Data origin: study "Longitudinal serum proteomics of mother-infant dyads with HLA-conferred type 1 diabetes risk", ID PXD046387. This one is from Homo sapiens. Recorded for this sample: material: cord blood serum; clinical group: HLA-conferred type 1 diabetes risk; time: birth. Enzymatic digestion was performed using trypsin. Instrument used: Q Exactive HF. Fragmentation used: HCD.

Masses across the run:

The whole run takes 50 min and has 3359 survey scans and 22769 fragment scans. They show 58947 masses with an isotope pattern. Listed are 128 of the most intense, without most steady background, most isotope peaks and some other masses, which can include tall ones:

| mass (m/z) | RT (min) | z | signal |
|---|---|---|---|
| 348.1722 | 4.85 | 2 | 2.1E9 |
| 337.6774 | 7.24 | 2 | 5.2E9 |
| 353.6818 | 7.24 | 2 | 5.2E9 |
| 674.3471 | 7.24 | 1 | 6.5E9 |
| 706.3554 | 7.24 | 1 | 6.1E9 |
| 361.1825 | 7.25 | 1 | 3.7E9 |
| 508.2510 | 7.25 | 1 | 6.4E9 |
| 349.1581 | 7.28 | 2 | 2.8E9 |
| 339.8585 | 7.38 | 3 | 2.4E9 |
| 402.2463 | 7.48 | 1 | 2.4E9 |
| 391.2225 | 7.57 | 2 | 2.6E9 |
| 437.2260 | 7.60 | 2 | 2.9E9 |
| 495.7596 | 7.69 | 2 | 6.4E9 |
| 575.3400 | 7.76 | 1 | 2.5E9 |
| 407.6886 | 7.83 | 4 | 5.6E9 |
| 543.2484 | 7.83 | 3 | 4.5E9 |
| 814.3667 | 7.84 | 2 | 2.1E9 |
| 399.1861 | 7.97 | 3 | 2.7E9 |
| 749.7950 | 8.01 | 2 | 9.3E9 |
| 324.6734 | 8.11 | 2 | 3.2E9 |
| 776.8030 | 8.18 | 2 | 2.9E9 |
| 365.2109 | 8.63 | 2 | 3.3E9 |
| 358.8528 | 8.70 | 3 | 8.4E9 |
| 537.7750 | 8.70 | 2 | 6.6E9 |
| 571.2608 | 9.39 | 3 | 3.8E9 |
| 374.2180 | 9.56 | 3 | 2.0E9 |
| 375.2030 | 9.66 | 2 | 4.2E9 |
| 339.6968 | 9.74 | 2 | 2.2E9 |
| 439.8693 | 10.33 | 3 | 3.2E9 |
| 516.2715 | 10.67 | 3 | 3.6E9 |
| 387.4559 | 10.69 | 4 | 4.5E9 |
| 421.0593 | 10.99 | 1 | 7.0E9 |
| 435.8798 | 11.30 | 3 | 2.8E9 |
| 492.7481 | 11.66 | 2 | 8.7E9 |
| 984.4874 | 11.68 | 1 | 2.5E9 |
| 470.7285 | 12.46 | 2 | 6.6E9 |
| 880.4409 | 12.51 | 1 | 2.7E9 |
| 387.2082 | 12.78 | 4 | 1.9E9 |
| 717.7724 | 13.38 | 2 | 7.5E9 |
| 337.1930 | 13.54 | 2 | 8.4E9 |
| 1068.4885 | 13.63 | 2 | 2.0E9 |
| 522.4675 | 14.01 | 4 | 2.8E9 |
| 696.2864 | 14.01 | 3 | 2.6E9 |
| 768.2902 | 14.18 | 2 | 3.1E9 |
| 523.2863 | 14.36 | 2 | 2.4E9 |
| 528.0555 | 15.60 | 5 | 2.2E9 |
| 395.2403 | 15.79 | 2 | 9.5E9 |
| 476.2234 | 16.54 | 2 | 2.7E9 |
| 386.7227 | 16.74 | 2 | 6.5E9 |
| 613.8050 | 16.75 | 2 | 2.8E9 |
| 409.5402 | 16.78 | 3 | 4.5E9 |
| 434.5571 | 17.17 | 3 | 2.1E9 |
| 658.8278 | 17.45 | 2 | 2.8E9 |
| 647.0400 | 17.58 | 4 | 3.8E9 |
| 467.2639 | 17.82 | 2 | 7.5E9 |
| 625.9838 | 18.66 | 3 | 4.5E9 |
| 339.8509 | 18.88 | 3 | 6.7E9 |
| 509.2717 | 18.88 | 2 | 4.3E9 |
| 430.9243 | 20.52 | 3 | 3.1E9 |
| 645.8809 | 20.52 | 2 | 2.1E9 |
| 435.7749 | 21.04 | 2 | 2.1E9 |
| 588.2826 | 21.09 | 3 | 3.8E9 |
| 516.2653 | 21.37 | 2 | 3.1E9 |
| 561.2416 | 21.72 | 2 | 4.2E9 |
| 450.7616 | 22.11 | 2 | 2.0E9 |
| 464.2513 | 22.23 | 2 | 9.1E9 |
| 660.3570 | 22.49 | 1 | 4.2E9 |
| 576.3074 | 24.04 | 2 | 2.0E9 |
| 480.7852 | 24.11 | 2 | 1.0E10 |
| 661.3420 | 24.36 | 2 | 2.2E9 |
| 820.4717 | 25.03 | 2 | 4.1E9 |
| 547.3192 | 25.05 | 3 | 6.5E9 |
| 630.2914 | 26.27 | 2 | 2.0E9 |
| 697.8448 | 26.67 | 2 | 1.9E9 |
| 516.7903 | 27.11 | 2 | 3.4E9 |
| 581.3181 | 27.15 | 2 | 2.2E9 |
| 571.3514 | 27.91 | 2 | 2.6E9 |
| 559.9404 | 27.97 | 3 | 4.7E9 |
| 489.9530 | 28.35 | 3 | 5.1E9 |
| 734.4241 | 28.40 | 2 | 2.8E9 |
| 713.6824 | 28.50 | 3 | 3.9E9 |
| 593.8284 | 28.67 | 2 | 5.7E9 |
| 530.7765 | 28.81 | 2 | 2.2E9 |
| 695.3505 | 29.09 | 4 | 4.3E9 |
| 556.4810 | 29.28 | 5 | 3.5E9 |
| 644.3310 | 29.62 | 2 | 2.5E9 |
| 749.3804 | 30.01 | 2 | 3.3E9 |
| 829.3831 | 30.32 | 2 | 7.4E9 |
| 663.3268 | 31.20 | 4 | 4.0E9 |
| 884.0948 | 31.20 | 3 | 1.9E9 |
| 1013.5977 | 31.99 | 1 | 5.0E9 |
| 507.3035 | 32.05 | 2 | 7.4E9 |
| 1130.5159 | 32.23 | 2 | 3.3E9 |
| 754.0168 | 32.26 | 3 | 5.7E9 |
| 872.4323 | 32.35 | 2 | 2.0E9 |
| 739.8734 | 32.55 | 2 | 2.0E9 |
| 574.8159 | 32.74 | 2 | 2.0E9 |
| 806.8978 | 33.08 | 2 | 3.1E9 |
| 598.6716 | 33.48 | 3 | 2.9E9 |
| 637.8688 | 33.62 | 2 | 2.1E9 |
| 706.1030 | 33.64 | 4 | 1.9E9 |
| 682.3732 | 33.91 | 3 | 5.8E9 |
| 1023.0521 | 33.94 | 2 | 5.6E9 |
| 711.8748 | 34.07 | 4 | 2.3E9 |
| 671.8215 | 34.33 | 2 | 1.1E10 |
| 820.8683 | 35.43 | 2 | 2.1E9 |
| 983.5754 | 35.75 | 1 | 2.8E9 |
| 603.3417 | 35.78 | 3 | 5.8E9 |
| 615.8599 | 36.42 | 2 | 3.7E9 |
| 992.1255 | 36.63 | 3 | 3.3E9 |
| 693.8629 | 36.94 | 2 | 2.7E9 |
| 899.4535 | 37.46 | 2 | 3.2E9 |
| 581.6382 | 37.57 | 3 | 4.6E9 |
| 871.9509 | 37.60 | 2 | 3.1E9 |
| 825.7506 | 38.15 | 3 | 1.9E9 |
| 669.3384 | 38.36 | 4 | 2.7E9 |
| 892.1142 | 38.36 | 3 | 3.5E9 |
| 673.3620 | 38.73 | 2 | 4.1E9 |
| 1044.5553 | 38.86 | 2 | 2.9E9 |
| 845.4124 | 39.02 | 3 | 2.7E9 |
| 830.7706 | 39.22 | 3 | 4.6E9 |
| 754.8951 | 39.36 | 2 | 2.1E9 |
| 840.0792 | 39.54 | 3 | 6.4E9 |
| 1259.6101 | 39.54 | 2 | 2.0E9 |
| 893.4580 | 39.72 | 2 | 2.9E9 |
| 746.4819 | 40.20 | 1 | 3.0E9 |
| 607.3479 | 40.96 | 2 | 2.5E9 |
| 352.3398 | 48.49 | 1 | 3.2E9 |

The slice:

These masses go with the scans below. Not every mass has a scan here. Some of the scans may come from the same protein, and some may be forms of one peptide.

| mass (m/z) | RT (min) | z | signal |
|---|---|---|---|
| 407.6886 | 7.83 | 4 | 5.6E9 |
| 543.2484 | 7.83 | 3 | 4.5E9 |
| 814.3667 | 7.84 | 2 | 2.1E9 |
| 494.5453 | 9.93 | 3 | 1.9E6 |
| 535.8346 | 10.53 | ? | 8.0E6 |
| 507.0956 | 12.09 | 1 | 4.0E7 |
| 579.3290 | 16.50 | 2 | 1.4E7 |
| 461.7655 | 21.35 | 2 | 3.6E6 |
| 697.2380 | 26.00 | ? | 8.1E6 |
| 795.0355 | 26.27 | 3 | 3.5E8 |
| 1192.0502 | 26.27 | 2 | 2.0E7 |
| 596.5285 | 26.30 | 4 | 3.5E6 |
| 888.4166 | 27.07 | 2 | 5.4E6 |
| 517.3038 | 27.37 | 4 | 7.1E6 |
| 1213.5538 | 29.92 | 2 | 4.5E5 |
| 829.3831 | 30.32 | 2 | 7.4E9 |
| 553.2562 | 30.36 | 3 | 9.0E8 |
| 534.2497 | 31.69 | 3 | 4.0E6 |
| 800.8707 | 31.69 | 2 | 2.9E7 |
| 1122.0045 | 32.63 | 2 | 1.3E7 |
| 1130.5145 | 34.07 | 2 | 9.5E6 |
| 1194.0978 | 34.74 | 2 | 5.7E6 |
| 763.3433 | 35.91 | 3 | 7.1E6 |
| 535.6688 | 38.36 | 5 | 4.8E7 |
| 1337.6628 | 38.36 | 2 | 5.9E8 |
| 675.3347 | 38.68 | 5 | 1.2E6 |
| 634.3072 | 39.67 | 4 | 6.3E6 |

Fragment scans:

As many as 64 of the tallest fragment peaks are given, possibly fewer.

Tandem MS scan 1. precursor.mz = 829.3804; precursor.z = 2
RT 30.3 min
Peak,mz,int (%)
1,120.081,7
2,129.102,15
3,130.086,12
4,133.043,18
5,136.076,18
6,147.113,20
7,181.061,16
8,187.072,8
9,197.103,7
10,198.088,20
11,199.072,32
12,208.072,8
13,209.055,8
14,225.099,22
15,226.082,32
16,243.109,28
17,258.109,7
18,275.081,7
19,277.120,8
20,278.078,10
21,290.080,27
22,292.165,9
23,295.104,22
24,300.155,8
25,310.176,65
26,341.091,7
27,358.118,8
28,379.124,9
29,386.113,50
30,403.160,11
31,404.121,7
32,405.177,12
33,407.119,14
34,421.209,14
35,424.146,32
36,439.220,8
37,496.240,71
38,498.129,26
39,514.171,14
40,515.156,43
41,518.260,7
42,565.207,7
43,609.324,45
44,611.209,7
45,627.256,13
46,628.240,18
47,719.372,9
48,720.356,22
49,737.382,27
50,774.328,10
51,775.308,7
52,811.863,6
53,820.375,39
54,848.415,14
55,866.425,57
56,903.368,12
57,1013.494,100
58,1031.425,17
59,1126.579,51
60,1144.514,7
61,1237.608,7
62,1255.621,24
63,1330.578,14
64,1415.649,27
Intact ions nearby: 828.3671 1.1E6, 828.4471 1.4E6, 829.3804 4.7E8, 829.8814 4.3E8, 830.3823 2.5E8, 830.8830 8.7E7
Putative peptide: QNC[+57.0215]ELFEQLGEYK
ID confidence: 99%
Identified fragments: 1013.494 y8, 496.240 y4, 310.176 y2, 866.425 y7, 1126.579 y9, 386.113 b3-NH3, 609.324 y5, 515.156 b4-NH3, 820.375 prec-H2O++, 226.082 b2-NH3, 243.109 b2, 290.080 int C[+57.0215]E, 737.382 y6, 1415.649 y11, 1255.621 y10, 225.099 b2-H2O, 720.356 y6-NH3, 147.113 y1, 133.043 imm C(cam), 136.076 imm Y, 628.240 b5-NH3, 1031.425 b8-H2O, 129.102 y1-H2O, 421.209 y3-H2O, 848.415 y7-H2O, 1330.578 b11-H2O, 514.171 b4-H2O, 627.256 b5-H2O, 405.177 int FEQ, 903.368 b7-H2O, 130.086 y1-NH3, 774.328 b6-H2O, 719.372 y6-H2O, 292.165 y2-H2O, 439.220 y3, 277.120 int FE, 187.072 int GE, 300.155 int LGE, 120.081 imm F, 518.260 int LFEQ, 1237.608 y10-H2O, 404.121 int NC[+57.0215]E, 775.308 b6-NH3, 1144.514 b9-H2O, 275.081 int NC[+57.0215], 258.109 int EQ

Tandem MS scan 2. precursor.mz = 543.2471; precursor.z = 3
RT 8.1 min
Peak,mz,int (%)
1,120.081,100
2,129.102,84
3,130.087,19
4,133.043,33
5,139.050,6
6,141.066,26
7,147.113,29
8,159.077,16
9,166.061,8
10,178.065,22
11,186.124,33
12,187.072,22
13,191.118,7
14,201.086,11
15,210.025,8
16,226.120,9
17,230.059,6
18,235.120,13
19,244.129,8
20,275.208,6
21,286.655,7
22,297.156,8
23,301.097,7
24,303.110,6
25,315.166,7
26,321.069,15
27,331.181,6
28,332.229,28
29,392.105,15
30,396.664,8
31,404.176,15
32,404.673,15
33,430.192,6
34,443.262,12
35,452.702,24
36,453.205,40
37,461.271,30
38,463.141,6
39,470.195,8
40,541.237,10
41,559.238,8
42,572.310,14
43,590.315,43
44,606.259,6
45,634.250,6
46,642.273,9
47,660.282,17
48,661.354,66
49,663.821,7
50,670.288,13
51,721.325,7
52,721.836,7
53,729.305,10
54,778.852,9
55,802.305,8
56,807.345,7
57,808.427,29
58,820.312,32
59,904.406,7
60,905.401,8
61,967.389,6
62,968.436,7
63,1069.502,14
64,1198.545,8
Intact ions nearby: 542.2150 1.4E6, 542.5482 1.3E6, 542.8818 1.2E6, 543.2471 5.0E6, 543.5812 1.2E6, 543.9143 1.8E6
Putative peptide: ADDKETC[+57.0215]FAEEGKK
ID confidence: 99%
Identified fragments: 120.081 imm F, 129.102 y1-H2O, 661.354 y6, 590.315 y5, 186.124 int GK, 133.043 imm C(cam), 820.312 b7, 461.271 y4, 147.113 y1, 808.427 y7, 332.229 y3, 187.072 b2, 130.087 y1-NH3, 660.282 b6, 159.077 a2, 1069.502 y9, 572.310 y5-H2O, 443.262 y4-H2O, 201.086 int AE, 778.852 y13++, 642.273 b6-H2O, 559.238 b5, 802.305 b7-H2O, 297.156 int EGK-H2O, 244.129 int DK, 1198.545 y10, 968.436 y8, 721.325 y12++, 663.821 y11++, 315.166 int EGK, 286.655 y5-H2O++, 275.208 y2, 331.181 y6++, 430.192 b4, 967.389 b8

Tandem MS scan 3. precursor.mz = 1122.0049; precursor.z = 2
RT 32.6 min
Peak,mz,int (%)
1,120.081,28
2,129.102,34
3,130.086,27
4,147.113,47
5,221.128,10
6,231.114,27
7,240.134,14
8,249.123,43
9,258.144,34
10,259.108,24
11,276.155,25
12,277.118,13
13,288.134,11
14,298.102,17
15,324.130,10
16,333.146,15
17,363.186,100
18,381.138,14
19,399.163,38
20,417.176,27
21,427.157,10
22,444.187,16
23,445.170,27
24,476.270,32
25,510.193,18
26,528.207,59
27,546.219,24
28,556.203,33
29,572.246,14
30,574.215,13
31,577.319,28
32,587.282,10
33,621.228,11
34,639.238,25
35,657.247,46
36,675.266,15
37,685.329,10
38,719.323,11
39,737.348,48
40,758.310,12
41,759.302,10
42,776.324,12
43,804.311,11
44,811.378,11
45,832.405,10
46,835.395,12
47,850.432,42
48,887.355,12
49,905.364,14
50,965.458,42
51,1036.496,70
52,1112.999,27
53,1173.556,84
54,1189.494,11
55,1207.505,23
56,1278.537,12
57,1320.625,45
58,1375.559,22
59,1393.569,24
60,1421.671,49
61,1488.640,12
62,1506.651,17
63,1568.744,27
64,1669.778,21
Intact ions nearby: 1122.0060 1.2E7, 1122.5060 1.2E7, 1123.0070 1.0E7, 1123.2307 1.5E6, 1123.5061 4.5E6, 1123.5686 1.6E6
Putative peptide: EFN[-17.0265]AETFTFHADIC[+57.0215]TLSEK
ID confidence: 70%
Identified fragments: 363.186 y3, 1173.556 y10, 1036.496 y9, 1421.671 y12, 737.348 y6, 147.113 y1, 657.247 b6-H2O, 1320.625 y11, 249.123 a2, 850.432 y7, 965.458 y8, 258.144 y2-H2O, 129.102 y1-H2O, 556.203 b5-H2O, 476.270 y4, 577.319 y5, 120.081 imm F, 1112.999 prec-H2O++, 1568.744 y13, 130.086 y1-NH3, 417.176 a4, 445.170 b4, 276.155 y2, 259.108 b2-H2O, 1393.569 b12, 546.219 a5, 1207.505 b10, 1375.559 b12-H2O, 1669.778 y14, 298.102 int N[-17.0265]AE, 1506.651 b13, 675.266 b6, 905.364 b8-H2O, 277.118 b2, 574.215 b5, 835.395 y14++, 1488.640 b13-H2O, 1278.537 b11, 1189.494 b10-H2O, 804.311 b7-H2O, 427.157 b4-H2O, 324.130 int HAD, 587.282 y10++

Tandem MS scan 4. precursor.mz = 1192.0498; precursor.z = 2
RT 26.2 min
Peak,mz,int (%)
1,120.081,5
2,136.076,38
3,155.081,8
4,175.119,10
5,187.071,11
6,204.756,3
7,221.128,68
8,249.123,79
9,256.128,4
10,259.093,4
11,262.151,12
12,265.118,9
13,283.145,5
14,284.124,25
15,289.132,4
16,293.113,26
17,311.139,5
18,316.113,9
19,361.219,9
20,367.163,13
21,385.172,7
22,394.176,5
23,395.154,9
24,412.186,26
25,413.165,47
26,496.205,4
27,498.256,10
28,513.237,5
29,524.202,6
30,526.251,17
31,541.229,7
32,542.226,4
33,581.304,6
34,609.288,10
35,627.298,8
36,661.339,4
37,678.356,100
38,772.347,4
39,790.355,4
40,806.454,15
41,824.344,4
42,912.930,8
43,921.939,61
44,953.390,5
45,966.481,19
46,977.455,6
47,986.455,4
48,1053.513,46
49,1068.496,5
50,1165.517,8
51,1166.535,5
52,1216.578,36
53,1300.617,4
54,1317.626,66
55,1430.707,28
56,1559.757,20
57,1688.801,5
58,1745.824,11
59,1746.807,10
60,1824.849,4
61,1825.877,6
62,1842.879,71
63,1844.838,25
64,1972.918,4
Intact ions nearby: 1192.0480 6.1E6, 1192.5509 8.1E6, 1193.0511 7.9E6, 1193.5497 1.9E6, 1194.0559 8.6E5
Putative peptide: TFYEPGEEITYSC[+57.0215]KPGYVSR
ID confidence: 99%
Identified fragments: 678.356 y6, 249.123 b2, 1842.879 y16, 221.128 a2, 1317.626 y11, 921.939 y16++, 413.165 int EPGE, 1053.513 y9, 136.076 imm Y, 1216.578 y10, 1430.707 y12, 412.186 b3, 293.113 int YE, 284.124 int EPG, 1559.757 y13, 966.481 y8, 526.251 int PGEEI, 806.454 y7, 262.151 y2, 187.071 int GE, 1745.824 y15, 175.119 y1, 265.118 int TY, 316.113 int GEE, 361.219 y3, 627.298 int PGEEIT, 912.930 y16-H2O++, 155.081 int PG, 541.229 b4, 977.455 y17-H2O++, 581.304 y5, 394.176 b3-H2O, 283.145 int FY-CO, 120.081 imm F, 1688.801 y14, 953.390 b8, 311.139 int FY, 513.237 a4, 259.093 int EE, 824.344 b7, 986.455 y17++, 289.132 int C[+57.0215]K, 1824.849 y16-H2O

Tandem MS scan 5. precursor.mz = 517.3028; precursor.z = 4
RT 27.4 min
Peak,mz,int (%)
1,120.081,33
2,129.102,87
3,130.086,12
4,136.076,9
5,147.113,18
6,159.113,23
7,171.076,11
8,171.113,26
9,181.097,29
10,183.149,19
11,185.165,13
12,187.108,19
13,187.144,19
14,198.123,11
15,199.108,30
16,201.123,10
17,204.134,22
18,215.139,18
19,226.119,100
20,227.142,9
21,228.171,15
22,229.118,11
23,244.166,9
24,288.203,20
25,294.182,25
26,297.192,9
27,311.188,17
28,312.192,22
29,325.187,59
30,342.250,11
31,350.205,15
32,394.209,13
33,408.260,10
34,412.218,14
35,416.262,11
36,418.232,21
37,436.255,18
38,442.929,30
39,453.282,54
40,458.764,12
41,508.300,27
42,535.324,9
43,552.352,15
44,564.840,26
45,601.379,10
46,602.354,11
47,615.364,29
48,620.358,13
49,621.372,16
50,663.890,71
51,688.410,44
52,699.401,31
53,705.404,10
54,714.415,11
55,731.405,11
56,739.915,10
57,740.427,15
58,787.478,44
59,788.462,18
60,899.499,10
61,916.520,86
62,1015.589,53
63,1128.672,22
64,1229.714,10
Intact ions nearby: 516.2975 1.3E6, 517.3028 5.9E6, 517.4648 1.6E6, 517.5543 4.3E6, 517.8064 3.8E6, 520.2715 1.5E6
Putative peptide: KVPQVSTPTLVEVSR[+14.0157]NLGK
ID confidence: 85%
Identified fragments: 226.119 int PQ, 129.102 y1-H2O, 916.520 y8, 663.890 y12++, 325.187 int VPQ, 453.282 b4, 1015.589 y9, 787.478 y7, 688.410 y6, 442.929 y12+++, 199.108 int TP, 615.364 y11++, 181.097 int TP-H2O, 508.300 y9++, 171.113 int LG, 564.840 y10++, 294.182 int PTL-H2O, 159.113 y3++, 204.134 y2, 1128.672 y10, 312.192 int PTL, 187.144 int TL-CO, 187.108 y2-NH3, 215.139 int TL, 147.113 y1, 436.255 b4-NH3, 311.188 b6-H2O++, 621.372 b6-H2O, 552.352 b5, 740.427 b7, 228.171 b2, 412.218 int PQVS, 458.764 y8++, 130.086 y1-NH3, 229.118 int VE, 714.415 y13++, 198.123 int PQ-CO, 899.499 y8-NH3, 1229.714 y11, 201.123 int VE-CO, 705.404 y13-H2O++, 601.379 y5, 535.324 b5-NH3, 227.142 b4++

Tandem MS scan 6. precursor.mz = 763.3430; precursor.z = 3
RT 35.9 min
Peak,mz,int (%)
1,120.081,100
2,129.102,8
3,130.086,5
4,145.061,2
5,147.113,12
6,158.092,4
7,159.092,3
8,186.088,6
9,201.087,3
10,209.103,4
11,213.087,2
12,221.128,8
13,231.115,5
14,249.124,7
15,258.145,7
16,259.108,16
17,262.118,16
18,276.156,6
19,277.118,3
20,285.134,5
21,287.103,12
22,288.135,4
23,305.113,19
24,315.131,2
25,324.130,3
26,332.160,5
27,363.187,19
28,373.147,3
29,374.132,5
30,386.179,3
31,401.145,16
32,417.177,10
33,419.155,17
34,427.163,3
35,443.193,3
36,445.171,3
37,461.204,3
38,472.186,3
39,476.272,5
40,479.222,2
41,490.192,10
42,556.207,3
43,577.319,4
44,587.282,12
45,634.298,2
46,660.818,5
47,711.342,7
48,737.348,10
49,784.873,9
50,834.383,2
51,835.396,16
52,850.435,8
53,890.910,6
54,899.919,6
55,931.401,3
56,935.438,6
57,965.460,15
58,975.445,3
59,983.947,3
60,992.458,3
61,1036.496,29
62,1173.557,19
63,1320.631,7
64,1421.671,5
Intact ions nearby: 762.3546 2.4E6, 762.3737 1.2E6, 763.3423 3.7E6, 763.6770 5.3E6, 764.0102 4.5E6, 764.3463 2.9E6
Putative peptide: [+27.9949]-EFNAETFTFHADIC[+57.0215]TLSEK
ID confidence: 70%
Identified fragments: 120.081 imm F, 1036.496 y9, 363.187 y3, 305.113 b2, 1173.557 y10, 419.155 b3, 262.118 int FN, 401.145 b3-H2O, 835.396 y14++, 965.460 y8, 287.103 b2-H2O, 587.282 y10++, 147.113 y1, 490.192 b4, 737.348 y6, 784.873 y13++, 850.435 y7, 129.102 y1-H2O, 221.128 int TF-CO, 1320.631 y11, 711.342 y12++, 249.124 int TF, 258.145 y2-H2O, 935.438 y16++, 899.919 y15++, 186.088 int NA, 276.156 y2, 890.910 y15-H2O++, 476.272 y4, 660.818 y11++, 1421.671 y12, 130.086 y1-NH3, 285.134 int FH, 231.115 int TF-H2O, 577.319 y5, 158.092 int NA-CO, 209.103 int HA, 992.458 y17++, 983.947 y17-NH3++, 386.179 int TFH, 201.087 int AE, 472.186 b4-H2O, 277.118 a2, 324.130 int HAD, 315.131 int NAE

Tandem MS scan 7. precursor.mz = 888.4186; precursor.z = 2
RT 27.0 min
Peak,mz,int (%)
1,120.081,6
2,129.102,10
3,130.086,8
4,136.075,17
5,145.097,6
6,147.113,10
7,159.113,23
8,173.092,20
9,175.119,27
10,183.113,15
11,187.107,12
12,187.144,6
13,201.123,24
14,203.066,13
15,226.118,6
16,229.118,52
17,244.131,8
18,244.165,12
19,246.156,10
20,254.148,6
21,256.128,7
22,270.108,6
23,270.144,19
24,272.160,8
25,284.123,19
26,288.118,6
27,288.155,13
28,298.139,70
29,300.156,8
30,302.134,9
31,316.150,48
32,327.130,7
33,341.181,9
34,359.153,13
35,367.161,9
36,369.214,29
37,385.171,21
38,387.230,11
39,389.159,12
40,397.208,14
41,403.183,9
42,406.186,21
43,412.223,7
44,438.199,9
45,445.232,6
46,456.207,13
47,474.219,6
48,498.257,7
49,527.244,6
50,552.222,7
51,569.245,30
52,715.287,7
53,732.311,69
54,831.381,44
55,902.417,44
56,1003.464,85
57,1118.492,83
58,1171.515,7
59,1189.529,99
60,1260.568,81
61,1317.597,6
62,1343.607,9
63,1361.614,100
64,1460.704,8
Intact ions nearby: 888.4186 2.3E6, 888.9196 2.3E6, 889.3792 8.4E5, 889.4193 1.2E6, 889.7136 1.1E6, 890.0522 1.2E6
Putative peptide: LSS[+27.9949]VTAADTAVYYC[+57.0215]AR
ID confidence: 70%
Not ruled out: [+27.9949]-LSSVTAADTAVYYC[+57.0215]AR (15%); LS[+27.9949]SVTAADTAVYYC[+57.0215]AR (5%)
Identified fragments (best match): 1361.614 y12, 1189.529 y10, 1003.464 y8, 1118.492 y9, 1260.568 y11, 298.139 b3-H2O, 732.311 y5, 316.150 b3, 902.417 y7, 831.381 y6, 569.245 y4, 175.119 y1, 201.123 b2, 406.186 y3, 173.092 int TA, 284.123 int SS[+27.9949]V-H2O, 136.075 imm Y, 183.113 b2-H2O, 397.208 b4-H2O, 288.155 a3, 359.153 int TAAD, 203.066 int SS[+27.9949], 389.159 y3-NH3, 246.156 y2, 403.183 int SS[+27.9949]VT, 302.134 int SS[+27.9949]V, 1343.607 y12-H2O, 272.160 int VTA, 715.287 y5-NH3, 498.257 b5-H2O, 1171.515 y10-H2O, 552.222 y4-NH3, 288.118 int ADT, 270.108 int ADT-H2O, 145.097 int TA-CO, 254.148 int VTA-H2O

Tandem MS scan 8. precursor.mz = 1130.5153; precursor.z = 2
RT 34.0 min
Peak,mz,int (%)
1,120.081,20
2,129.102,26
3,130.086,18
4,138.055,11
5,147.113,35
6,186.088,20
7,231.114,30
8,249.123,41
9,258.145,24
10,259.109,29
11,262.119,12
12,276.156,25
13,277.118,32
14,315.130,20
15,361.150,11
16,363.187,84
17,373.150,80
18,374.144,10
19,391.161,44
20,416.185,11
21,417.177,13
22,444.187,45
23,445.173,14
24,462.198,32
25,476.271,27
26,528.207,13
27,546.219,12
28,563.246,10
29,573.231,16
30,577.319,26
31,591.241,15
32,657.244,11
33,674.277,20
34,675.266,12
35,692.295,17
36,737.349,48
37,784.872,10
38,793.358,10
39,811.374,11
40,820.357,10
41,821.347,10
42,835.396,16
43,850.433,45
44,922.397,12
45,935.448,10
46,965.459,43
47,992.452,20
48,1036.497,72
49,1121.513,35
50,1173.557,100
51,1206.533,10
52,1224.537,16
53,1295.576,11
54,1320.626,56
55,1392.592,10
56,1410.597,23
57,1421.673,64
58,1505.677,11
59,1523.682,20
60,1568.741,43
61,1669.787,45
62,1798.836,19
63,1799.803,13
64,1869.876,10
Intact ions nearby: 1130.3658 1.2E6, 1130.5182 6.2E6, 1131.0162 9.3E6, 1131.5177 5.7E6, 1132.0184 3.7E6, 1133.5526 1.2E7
Putative peptide: EFNAETFTFHADIC[+57.0215]TLSEK
ID confidence: 99%
Identified fragments: 1173.557 y10, 363.187 y3, 373.150 b3-H2O, 1036.497 y9, 1421.673 y12, 1320.626 y11, 737.349 y6, 1669.787 y14, 444.187 b4-H2O, 850.433 y7, 391.161 b3, 965.459 y8, 1568.741 y13, 249.123 a2, 147.113 y1, 1121.513 prec-H2O++, 462.198 b4, 277.118 b2, 259.109 b2-H2O, 476.271 y4, 129.102 y1-H2O, 577.319 y5, 276.156 y2, 258.145 y2-H2O, 1410.597 b12, 186.088 int NA, 315.130 int NAE, 674.277 b6-H2O, 120.081 imm F, 1523.682 b13, 992.452 y17++, 1798.836 y15, 130.086 y1-NH3, 692.295 b6, 1224.537 b10, 835.396 y14++, 573.231 b5-H2O, 591.241 b5, 445.173 b4-NH3, 675.266 b6-NH3, 262.119 int FN, 922.397 b8-H2O, 1505.677 b13-H2O, 1295.576 b11, 1392.592 b12-H2O, 821.347 b7-H2O, 1869.876 y16, 563.246 a5, 784.872 y13++

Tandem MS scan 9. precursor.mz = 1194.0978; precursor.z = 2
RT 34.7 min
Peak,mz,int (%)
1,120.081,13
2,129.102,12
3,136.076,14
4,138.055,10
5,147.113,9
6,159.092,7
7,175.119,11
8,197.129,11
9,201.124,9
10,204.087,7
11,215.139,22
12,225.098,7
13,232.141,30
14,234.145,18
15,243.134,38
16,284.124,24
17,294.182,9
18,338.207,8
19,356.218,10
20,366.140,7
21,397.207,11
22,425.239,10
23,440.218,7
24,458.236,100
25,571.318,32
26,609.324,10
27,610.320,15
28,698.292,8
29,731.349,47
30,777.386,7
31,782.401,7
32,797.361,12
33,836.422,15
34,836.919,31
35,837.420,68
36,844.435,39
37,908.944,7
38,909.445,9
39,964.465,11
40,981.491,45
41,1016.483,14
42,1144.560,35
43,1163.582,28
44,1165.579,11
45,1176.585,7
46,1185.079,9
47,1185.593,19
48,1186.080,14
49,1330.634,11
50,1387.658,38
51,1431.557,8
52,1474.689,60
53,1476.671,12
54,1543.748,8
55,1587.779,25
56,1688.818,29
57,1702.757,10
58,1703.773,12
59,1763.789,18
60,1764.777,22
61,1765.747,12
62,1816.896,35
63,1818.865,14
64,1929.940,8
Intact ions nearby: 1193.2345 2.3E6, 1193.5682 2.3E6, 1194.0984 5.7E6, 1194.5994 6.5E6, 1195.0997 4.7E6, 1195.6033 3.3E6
Putative peptide: ELLSQGATLSGWYHLC[+57.0215]LPEGR
ID confidence: 99%
Identified fragments: 458.236 y4, 1474.689 y12, 731.349 y6, 981.491 y8, 844.435 y7, 243.134 b2, 1387.658 y11, 1144.560 y9, 232.141 y2, 1688.818 y14, 1587.779 y13, 284.124 int PEG, 215.139 a2, 1185.593 prec-NH3++, 610.320 b6-H2O, 136.076 imm Y, 1016.483 y18++, 397.207 int LPEG, 1330.634 y10, 964.465 y8-NH3, 175.119 y1, 356.218 b3, 425.239 b4-H2O, 1185.079 prec-H2O++, 201.124 int LS, 909.445 b16++ iso1, 1543.748 b14, 338.207 b3-H2O, 1929.940 b17, 440.218 y4-H2O, 159.092 imm W, 782.401 b8-H2O, 908.944 b16++

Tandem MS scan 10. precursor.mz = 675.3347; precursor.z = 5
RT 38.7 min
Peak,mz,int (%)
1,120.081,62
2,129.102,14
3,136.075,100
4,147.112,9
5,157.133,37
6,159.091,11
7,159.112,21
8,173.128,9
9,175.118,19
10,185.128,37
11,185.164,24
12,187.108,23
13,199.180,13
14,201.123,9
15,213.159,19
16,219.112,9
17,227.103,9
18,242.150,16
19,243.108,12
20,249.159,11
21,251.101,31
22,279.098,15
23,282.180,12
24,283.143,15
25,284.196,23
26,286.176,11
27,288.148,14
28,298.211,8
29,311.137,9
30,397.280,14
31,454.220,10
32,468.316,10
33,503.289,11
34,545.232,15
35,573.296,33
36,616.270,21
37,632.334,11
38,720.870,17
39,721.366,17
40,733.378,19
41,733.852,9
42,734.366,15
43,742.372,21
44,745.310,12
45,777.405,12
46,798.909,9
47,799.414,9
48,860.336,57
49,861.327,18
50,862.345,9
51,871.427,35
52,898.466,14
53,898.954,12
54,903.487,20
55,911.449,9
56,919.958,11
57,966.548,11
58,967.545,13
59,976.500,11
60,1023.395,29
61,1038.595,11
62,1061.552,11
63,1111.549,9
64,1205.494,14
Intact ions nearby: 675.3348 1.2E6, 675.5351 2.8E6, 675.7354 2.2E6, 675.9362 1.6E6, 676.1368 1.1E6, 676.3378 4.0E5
Putative peptide: RMPC[+57.0215]AEDYLSVVLNQLC[+57.0215]VLHEK[+43.0058]TPVSDR
ID confidence: 30%
Identified fragments: 136.075 imm Y, 860.336 b7, 573.296 y5, 1023.395 b8, 742.372 y12++, 616.270 b5, 175.118 y1, 545.232 b4, 1205.494 b10-H2O, 288.148 b2, 745.310 b6, 286.176 int SVV, 919.958 y15++, 976.500 y16++, 799.414 y13++ iso1, 911.449 y15-NH3++, 798.909 y13++, 733.852 y12-NH3++, 1111.549 y9

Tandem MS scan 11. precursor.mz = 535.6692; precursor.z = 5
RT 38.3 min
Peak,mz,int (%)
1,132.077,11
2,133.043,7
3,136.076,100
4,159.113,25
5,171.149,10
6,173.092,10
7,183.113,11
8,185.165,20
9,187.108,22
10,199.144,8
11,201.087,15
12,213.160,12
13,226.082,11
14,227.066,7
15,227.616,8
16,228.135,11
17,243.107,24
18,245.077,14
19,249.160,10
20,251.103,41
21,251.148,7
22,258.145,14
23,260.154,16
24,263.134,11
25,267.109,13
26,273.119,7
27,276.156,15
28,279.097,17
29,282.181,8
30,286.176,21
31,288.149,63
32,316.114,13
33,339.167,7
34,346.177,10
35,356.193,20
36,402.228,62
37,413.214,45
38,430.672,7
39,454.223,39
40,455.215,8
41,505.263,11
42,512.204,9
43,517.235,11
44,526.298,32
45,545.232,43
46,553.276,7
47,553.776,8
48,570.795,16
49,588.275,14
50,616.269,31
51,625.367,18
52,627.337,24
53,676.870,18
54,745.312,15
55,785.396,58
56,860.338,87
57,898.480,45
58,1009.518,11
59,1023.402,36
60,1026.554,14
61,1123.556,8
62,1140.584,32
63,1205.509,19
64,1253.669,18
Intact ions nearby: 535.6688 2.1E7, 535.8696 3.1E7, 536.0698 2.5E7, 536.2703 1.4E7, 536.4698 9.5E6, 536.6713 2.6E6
Putative peptide: RMPC[+57.0215]AEDYLSVVLNQLC[+57.0215]VLHEK
ID confidence: 99%
Identified fragments: 136.076 imm Y, 860.338 b7, 288.149 b2, 785.396 y6, 898.480 y7, 413.214 y3, 545.232 b4, 251.103 int DY-CO, 1023.402 b8, 1140.584 y9, 526.298 y4, 616.269 b5, 159.113 int SV-CO, 243.107 int NQ, 627.337 y10++, 187.108 int SV, 286.176 int SVV, 356.193 int LNQ, 185.165 int VL-CO, 1205.509 b10-H2O, 625.367 y5, 1253.669 y10, 676.870 y11++, 279.097 int DY, 570.795 y9++, 260.154 a2, 276.156 y2, 201.087 int AE, 745.312 b6, 588.275 a5, 245.077 int ED, 258.145 y2-H2O, 316.114 int AED, 267.109 int HE, 213.160 int VL, 228.135 int LN, 517.235 a4, 1009.518 y8-NH3, 505.263 y8-NH3++, 171.149 int VV-CO, 173.092 int AE-CO, 512.204 b8++, 199.144 int VV, 1123.556 y9-NH3, 273.119 b4++, 430.672 b7++, 227.066 int ED-H2O, 251.148 int LH, 133.043 imm C(cam)

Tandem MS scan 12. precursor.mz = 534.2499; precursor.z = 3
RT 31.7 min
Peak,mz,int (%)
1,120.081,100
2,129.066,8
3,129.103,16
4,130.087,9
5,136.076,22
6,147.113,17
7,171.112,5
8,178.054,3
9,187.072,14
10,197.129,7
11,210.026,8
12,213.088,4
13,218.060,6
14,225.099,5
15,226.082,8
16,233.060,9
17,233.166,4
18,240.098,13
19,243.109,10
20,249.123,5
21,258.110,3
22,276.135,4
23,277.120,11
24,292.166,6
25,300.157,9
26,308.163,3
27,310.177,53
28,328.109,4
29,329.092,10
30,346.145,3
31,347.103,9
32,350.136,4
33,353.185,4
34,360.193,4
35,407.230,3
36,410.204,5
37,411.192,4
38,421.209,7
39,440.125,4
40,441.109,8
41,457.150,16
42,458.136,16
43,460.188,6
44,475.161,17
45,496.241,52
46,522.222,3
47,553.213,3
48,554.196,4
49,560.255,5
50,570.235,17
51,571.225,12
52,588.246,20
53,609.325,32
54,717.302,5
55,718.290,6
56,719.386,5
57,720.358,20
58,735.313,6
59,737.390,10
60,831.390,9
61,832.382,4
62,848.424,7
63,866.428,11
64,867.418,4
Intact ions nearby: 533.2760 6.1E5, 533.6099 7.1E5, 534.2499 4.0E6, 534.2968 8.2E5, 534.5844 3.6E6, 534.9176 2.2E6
Compared with scan 1, the neutral mass is about 57.02 Da lighter. The peaks in common include scan 1's b2, y1, y2, y4, y5, y6 and y7.
Putative peptide: QNCELFEQLGEYK
ID confidence: 99%
Identified fragments: 120.081 imm F, 310.177 y2, 496.241 y4, 609.325 y5, 136.076 imm Y, 720.358 y6-NH3, 588.246 b5, 475.161 b4, 147.113 y1, 570.235 b5-H2O, 457.150 b4-H2O, 129.103 y1-H2O, 458.136 b4-NH3, 187.072 int GE, 240.098 int EQ-H2O, 571.225 b5-NH3, 277.120 int FE, 866.428 y7, 329.092 b3-NH3, 737.390 y6, 243.109 b2, 300.157 int LGE, 233.060 int CE, 347.103 int NCE, 130.087 y1-NH3, 226.082 b2-NH3, 421.209 y3-H2O, 848.424 y7-H2O, 292.166 y2-H2O, 218.060 int NC, 735.313 b6, 460.188 int NCEL, 718.290 b6-NH3, 171.112 int LG, 225.099 b2-H2O, 717.302 b6-H2O, 249.123 int FE-CO, 360.193 y6-H2O++, 350.136 int GEY, 328.109 b3-H2O, 258.110 int EQ, 346.145 int CEL

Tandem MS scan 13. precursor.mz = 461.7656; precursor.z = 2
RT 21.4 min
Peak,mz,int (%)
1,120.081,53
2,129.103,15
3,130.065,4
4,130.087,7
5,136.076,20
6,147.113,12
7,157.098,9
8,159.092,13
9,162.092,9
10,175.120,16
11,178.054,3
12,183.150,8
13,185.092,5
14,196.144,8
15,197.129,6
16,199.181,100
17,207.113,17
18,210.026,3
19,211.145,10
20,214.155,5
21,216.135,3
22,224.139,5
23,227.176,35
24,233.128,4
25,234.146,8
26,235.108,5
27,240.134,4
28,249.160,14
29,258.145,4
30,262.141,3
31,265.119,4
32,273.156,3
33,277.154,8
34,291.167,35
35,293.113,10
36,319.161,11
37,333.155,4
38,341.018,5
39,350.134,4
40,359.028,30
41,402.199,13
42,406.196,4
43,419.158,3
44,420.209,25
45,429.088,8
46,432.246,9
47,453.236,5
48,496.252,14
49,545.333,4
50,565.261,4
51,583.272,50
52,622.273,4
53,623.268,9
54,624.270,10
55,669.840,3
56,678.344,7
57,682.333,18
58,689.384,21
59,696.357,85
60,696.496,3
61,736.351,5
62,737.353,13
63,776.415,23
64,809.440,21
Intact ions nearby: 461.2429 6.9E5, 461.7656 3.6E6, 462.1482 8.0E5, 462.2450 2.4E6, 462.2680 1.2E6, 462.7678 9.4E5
Putative peptide: LLKEYEK
ID confidence: 30%
Not ruled out: LLS[+27.9949]AIYSK (25%)
Identified fragments (best match): 199.181 a2, 696.357 y5, 227.176 b2, 776.415 b6, 809.440 y6, 136.076 imm Y, 129.103 y1-H2O, 147.113 y1, 234.146 b4-NH3++, 678.344 y5-H2O, 130.087 y1-NH3, 258.145 y2-H2O

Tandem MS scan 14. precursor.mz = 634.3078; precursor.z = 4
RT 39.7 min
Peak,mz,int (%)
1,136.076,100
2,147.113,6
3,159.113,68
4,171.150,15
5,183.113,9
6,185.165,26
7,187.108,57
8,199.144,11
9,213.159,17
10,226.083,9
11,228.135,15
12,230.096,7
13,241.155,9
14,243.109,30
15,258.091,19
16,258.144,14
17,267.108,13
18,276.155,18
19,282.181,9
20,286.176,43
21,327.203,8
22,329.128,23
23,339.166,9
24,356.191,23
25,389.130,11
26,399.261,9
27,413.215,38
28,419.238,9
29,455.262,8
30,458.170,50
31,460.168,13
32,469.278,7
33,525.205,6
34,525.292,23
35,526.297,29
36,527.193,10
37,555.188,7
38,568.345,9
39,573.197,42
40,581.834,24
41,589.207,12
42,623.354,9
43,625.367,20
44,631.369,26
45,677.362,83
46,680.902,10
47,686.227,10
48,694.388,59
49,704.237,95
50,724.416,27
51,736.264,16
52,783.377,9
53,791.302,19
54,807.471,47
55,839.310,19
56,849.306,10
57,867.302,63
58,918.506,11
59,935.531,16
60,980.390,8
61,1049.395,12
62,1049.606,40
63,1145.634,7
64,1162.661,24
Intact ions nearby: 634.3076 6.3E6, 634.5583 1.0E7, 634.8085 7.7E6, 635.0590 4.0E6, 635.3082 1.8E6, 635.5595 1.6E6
Putative peptide: unassigned

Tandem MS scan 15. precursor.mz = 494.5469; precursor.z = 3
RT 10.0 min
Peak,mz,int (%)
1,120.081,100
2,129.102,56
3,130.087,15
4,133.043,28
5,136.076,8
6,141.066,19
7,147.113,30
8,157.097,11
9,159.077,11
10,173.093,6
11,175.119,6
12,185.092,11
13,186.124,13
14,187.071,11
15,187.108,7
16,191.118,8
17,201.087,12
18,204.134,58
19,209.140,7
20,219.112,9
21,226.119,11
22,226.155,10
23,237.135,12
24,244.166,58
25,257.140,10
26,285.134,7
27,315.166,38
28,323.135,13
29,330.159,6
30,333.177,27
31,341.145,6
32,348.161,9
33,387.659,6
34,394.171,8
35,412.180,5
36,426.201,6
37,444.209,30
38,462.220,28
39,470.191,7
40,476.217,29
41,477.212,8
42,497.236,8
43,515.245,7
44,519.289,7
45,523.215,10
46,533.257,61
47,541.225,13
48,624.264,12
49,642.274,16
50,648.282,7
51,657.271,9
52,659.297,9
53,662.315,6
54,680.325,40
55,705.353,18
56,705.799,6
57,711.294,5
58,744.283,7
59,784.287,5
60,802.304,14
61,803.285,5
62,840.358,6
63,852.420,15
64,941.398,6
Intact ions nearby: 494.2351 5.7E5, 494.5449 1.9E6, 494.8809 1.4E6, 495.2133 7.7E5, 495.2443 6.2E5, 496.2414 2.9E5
Relative to scan 2, the neutral mass is about 146.10 Da lighter. Shared peaks include scan 2's b2 and y1. Shifted by that mass, divided by the ion's charge: that scan's y12++ to 648.282 (y11++ here), y13++ to 705.799 (y12++ here).
Putative peptide: ADD[-18.0106]KETC[+57.0215]FAEEGK
ID confidence: 75%
Not ruled out: ADDKE[-18.0106]TC[+57.0215]FAEEGK (10%)
Identified fragments (best match): 120.081 imm F, 533.257 y5, 204.134 y2, 129.102 y1-H2O, 680.325 y6, 315.166 y3-H2O, 444.209 y4-H2O, 147.113 y1, 462.220 y4, 133.043 imm C(cam), 333.177 y3, 642.274 b6, 130.087 y1-NH3, 802.304 b7, 186.124 y2-H2O, 541.225 b5, 201.087 int AE, 624.264 b6-H2O, 187.071 b2, 159.077 a2, 226.119 int D[-18.0106]K, 523.215 b5-H2O, 219.112 int FA, 191.118 int FA-CO, 394.171 b4-H2O, 470.191 int DD[-18.0106]KE, 187.108 y2-NH3, 515.245 y5-H2O, 648.282 y11++, 173.093 int AE-CO, 941.398 y8, 705.799 y12++, 662.315 y6-H2O, 840.358 y7, 341.145 int DD[-18.0106]K, 784.287 b7-H2O, 412.180 b4

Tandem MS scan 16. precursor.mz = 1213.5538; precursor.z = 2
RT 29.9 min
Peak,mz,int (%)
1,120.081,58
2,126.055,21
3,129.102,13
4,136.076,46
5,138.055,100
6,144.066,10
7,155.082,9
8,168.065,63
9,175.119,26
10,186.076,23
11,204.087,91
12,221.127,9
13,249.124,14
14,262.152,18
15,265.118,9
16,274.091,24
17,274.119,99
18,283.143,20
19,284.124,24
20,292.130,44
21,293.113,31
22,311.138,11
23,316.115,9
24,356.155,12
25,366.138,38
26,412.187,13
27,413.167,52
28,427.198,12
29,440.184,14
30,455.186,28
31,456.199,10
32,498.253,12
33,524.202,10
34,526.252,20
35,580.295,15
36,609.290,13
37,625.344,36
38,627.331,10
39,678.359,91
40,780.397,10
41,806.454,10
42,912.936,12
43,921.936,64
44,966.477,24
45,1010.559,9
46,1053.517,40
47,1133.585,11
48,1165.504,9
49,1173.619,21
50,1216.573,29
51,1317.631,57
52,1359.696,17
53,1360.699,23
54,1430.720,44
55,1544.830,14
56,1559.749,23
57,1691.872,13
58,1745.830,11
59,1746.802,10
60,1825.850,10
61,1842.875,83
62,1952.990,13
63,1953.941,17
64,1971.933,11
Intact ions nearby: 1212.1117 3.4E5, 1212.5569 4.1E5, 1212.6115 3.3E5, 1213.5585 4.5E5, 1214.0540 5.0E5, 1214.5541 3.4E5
Relative to scan 4, this peptide measures about 43.01 Da heavier. The peaks in common include that scan's y9, y10, y11, y12, y13, y15, y16 and y16++. Shifted by that mass: that scan's b2 to 292.130, b3 to 455.186.
Putative peptide: [+43.0058]-TFYEPGEEITYSC[+57.0215]KPGYVSR
ID confidence: 90%
Identified fragments: 274.119 b2-H2O, 678.359 y6, 1842.875 y16, 921.936 y16++, 120.081 imm F, 1317.631 y11, 413.167 int EPGE, 136.076 imm Y, 292.130 b2, 1430.720 y12, 1053.517 y9, 293.113 int YE, 1216.573 y10, 455.186 b3, 175.119 y1, 284.124 int EPG, 966.477 y8, 1559.749 y13, 526.252 int PGEEI, 283.143 int FY-CO, 262.152 y2, 440.184 int FYE, 912.936 y16-H2O++, 427.198 a3, 311.138 int FY, 1745.830 y15, 1971.933 y17, 806.454 y7, 1825.850 y16-NH3, 265.118 int TY, 155.082 int PG, 316.115 int GEE

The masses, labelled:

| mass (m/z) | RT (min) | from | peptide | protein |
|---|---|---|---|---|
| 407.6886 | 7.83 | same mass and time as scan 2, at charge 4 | ADDKETC[+57.0215]FAEEGKK | ALB |
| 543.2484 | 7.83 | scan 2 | ADDKETC[+57.0215]FAEEGKK | ALB |
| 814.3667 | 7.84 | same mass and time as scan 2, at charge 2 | ADDKETC[+57.0215]FAEEGKK | ALB |
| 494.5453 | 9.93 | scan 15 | ADD[-18.0106]KETC[+57.0215]FAEEGK (site uncertain) | ALB |
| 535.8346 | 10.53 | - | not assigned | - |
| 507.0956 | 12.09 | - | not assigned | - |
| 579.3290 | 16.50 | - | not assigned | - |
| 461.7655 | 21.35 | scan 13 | LLKEYEK (only a guess) | - |
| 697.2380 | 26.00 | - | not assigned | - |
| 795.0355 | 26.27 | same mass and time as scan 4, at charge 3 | TFYEPGEEITYSC[+57.0215]KPGYVSR | APOH |
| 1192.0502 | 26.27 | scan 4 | TFYEPGEEITYSC[+57.0215]KPGYVSR | APOH |
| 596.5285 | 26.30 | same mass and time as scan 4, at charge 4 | TFYEPGEEITYSC[+57.0215]KPGYVSR | APOH |
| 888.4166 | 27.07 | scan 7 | LSS[+27.9949]VTAADTAVYYC[+57.0215]AR (site uncertain) | IGHV4-38-2 (or a close relative) |
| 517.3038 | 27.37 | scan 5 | KVPQVSTPTLVEVSR[+14.0157]NLGK | ALB |
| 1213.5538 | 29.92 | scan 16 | [+43.0058]-TFYEPGEEITYSC[+57.0215]KPGYVSR | APOH |
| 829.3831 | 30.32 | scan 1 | QNC[+57.0215]ELFEQLGEYK | ALB |
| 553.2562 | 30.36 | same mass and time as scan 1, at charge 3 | QNC[+57.0215]ELFEQLGEYK | ALB |
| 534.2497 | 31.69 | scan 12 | QNCELFEQLGEYK | ALB |
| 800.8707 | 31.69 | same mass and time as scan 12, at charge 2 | QNCELFEQLGEYK | ALB |
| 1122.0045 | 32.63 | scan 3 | EFN[-17.0265]AETFTFHADIC[+57.0215]TLSEK (uncertain) | ALB, if the peptide is right |
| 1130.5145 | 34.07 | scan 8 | EFNAETFTFHADIC[+57.0215]TLSEK | ALB |
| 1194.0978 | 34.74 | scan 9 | ELLSQGATLSGWYHLC[+57.0215]LPEGR | FCN3 |
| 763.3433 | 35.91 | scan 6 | [+27.9949]-EFNAETFTFHADIC[+57.0215]TLSEK (uncertain) | ALB, if the peptide is right |
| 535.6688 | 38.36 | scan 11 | RMPC[+57.0215]AEDYLSVVLNQLC[+57.0215]VLHEK | ALB |
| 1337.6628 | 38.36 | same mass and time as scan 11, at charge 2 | RMPC[+57.0215]AEDYLSVVLNQLC[+57.0215]VLHEK | ALB |
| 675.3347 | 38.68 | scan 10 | RMPC[+57.0215]AEDYLSVVLNQLC[+57.0215]VLHEK[+43.0058]TPVSDR (only a guess) | ALB, if the peptide is right |
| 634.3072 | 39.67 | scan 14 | not assigned | - |

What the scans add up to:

- Scans 1, 2, 5, 8, 11, 12 and 15: 6 peptides of Albumin (ALB, P02768). These scans cover residues 414-426, 438-456, 469-490, 525-543 and 585-598 of its 609 residues. Scans 3, 6 and 10 may belong here too.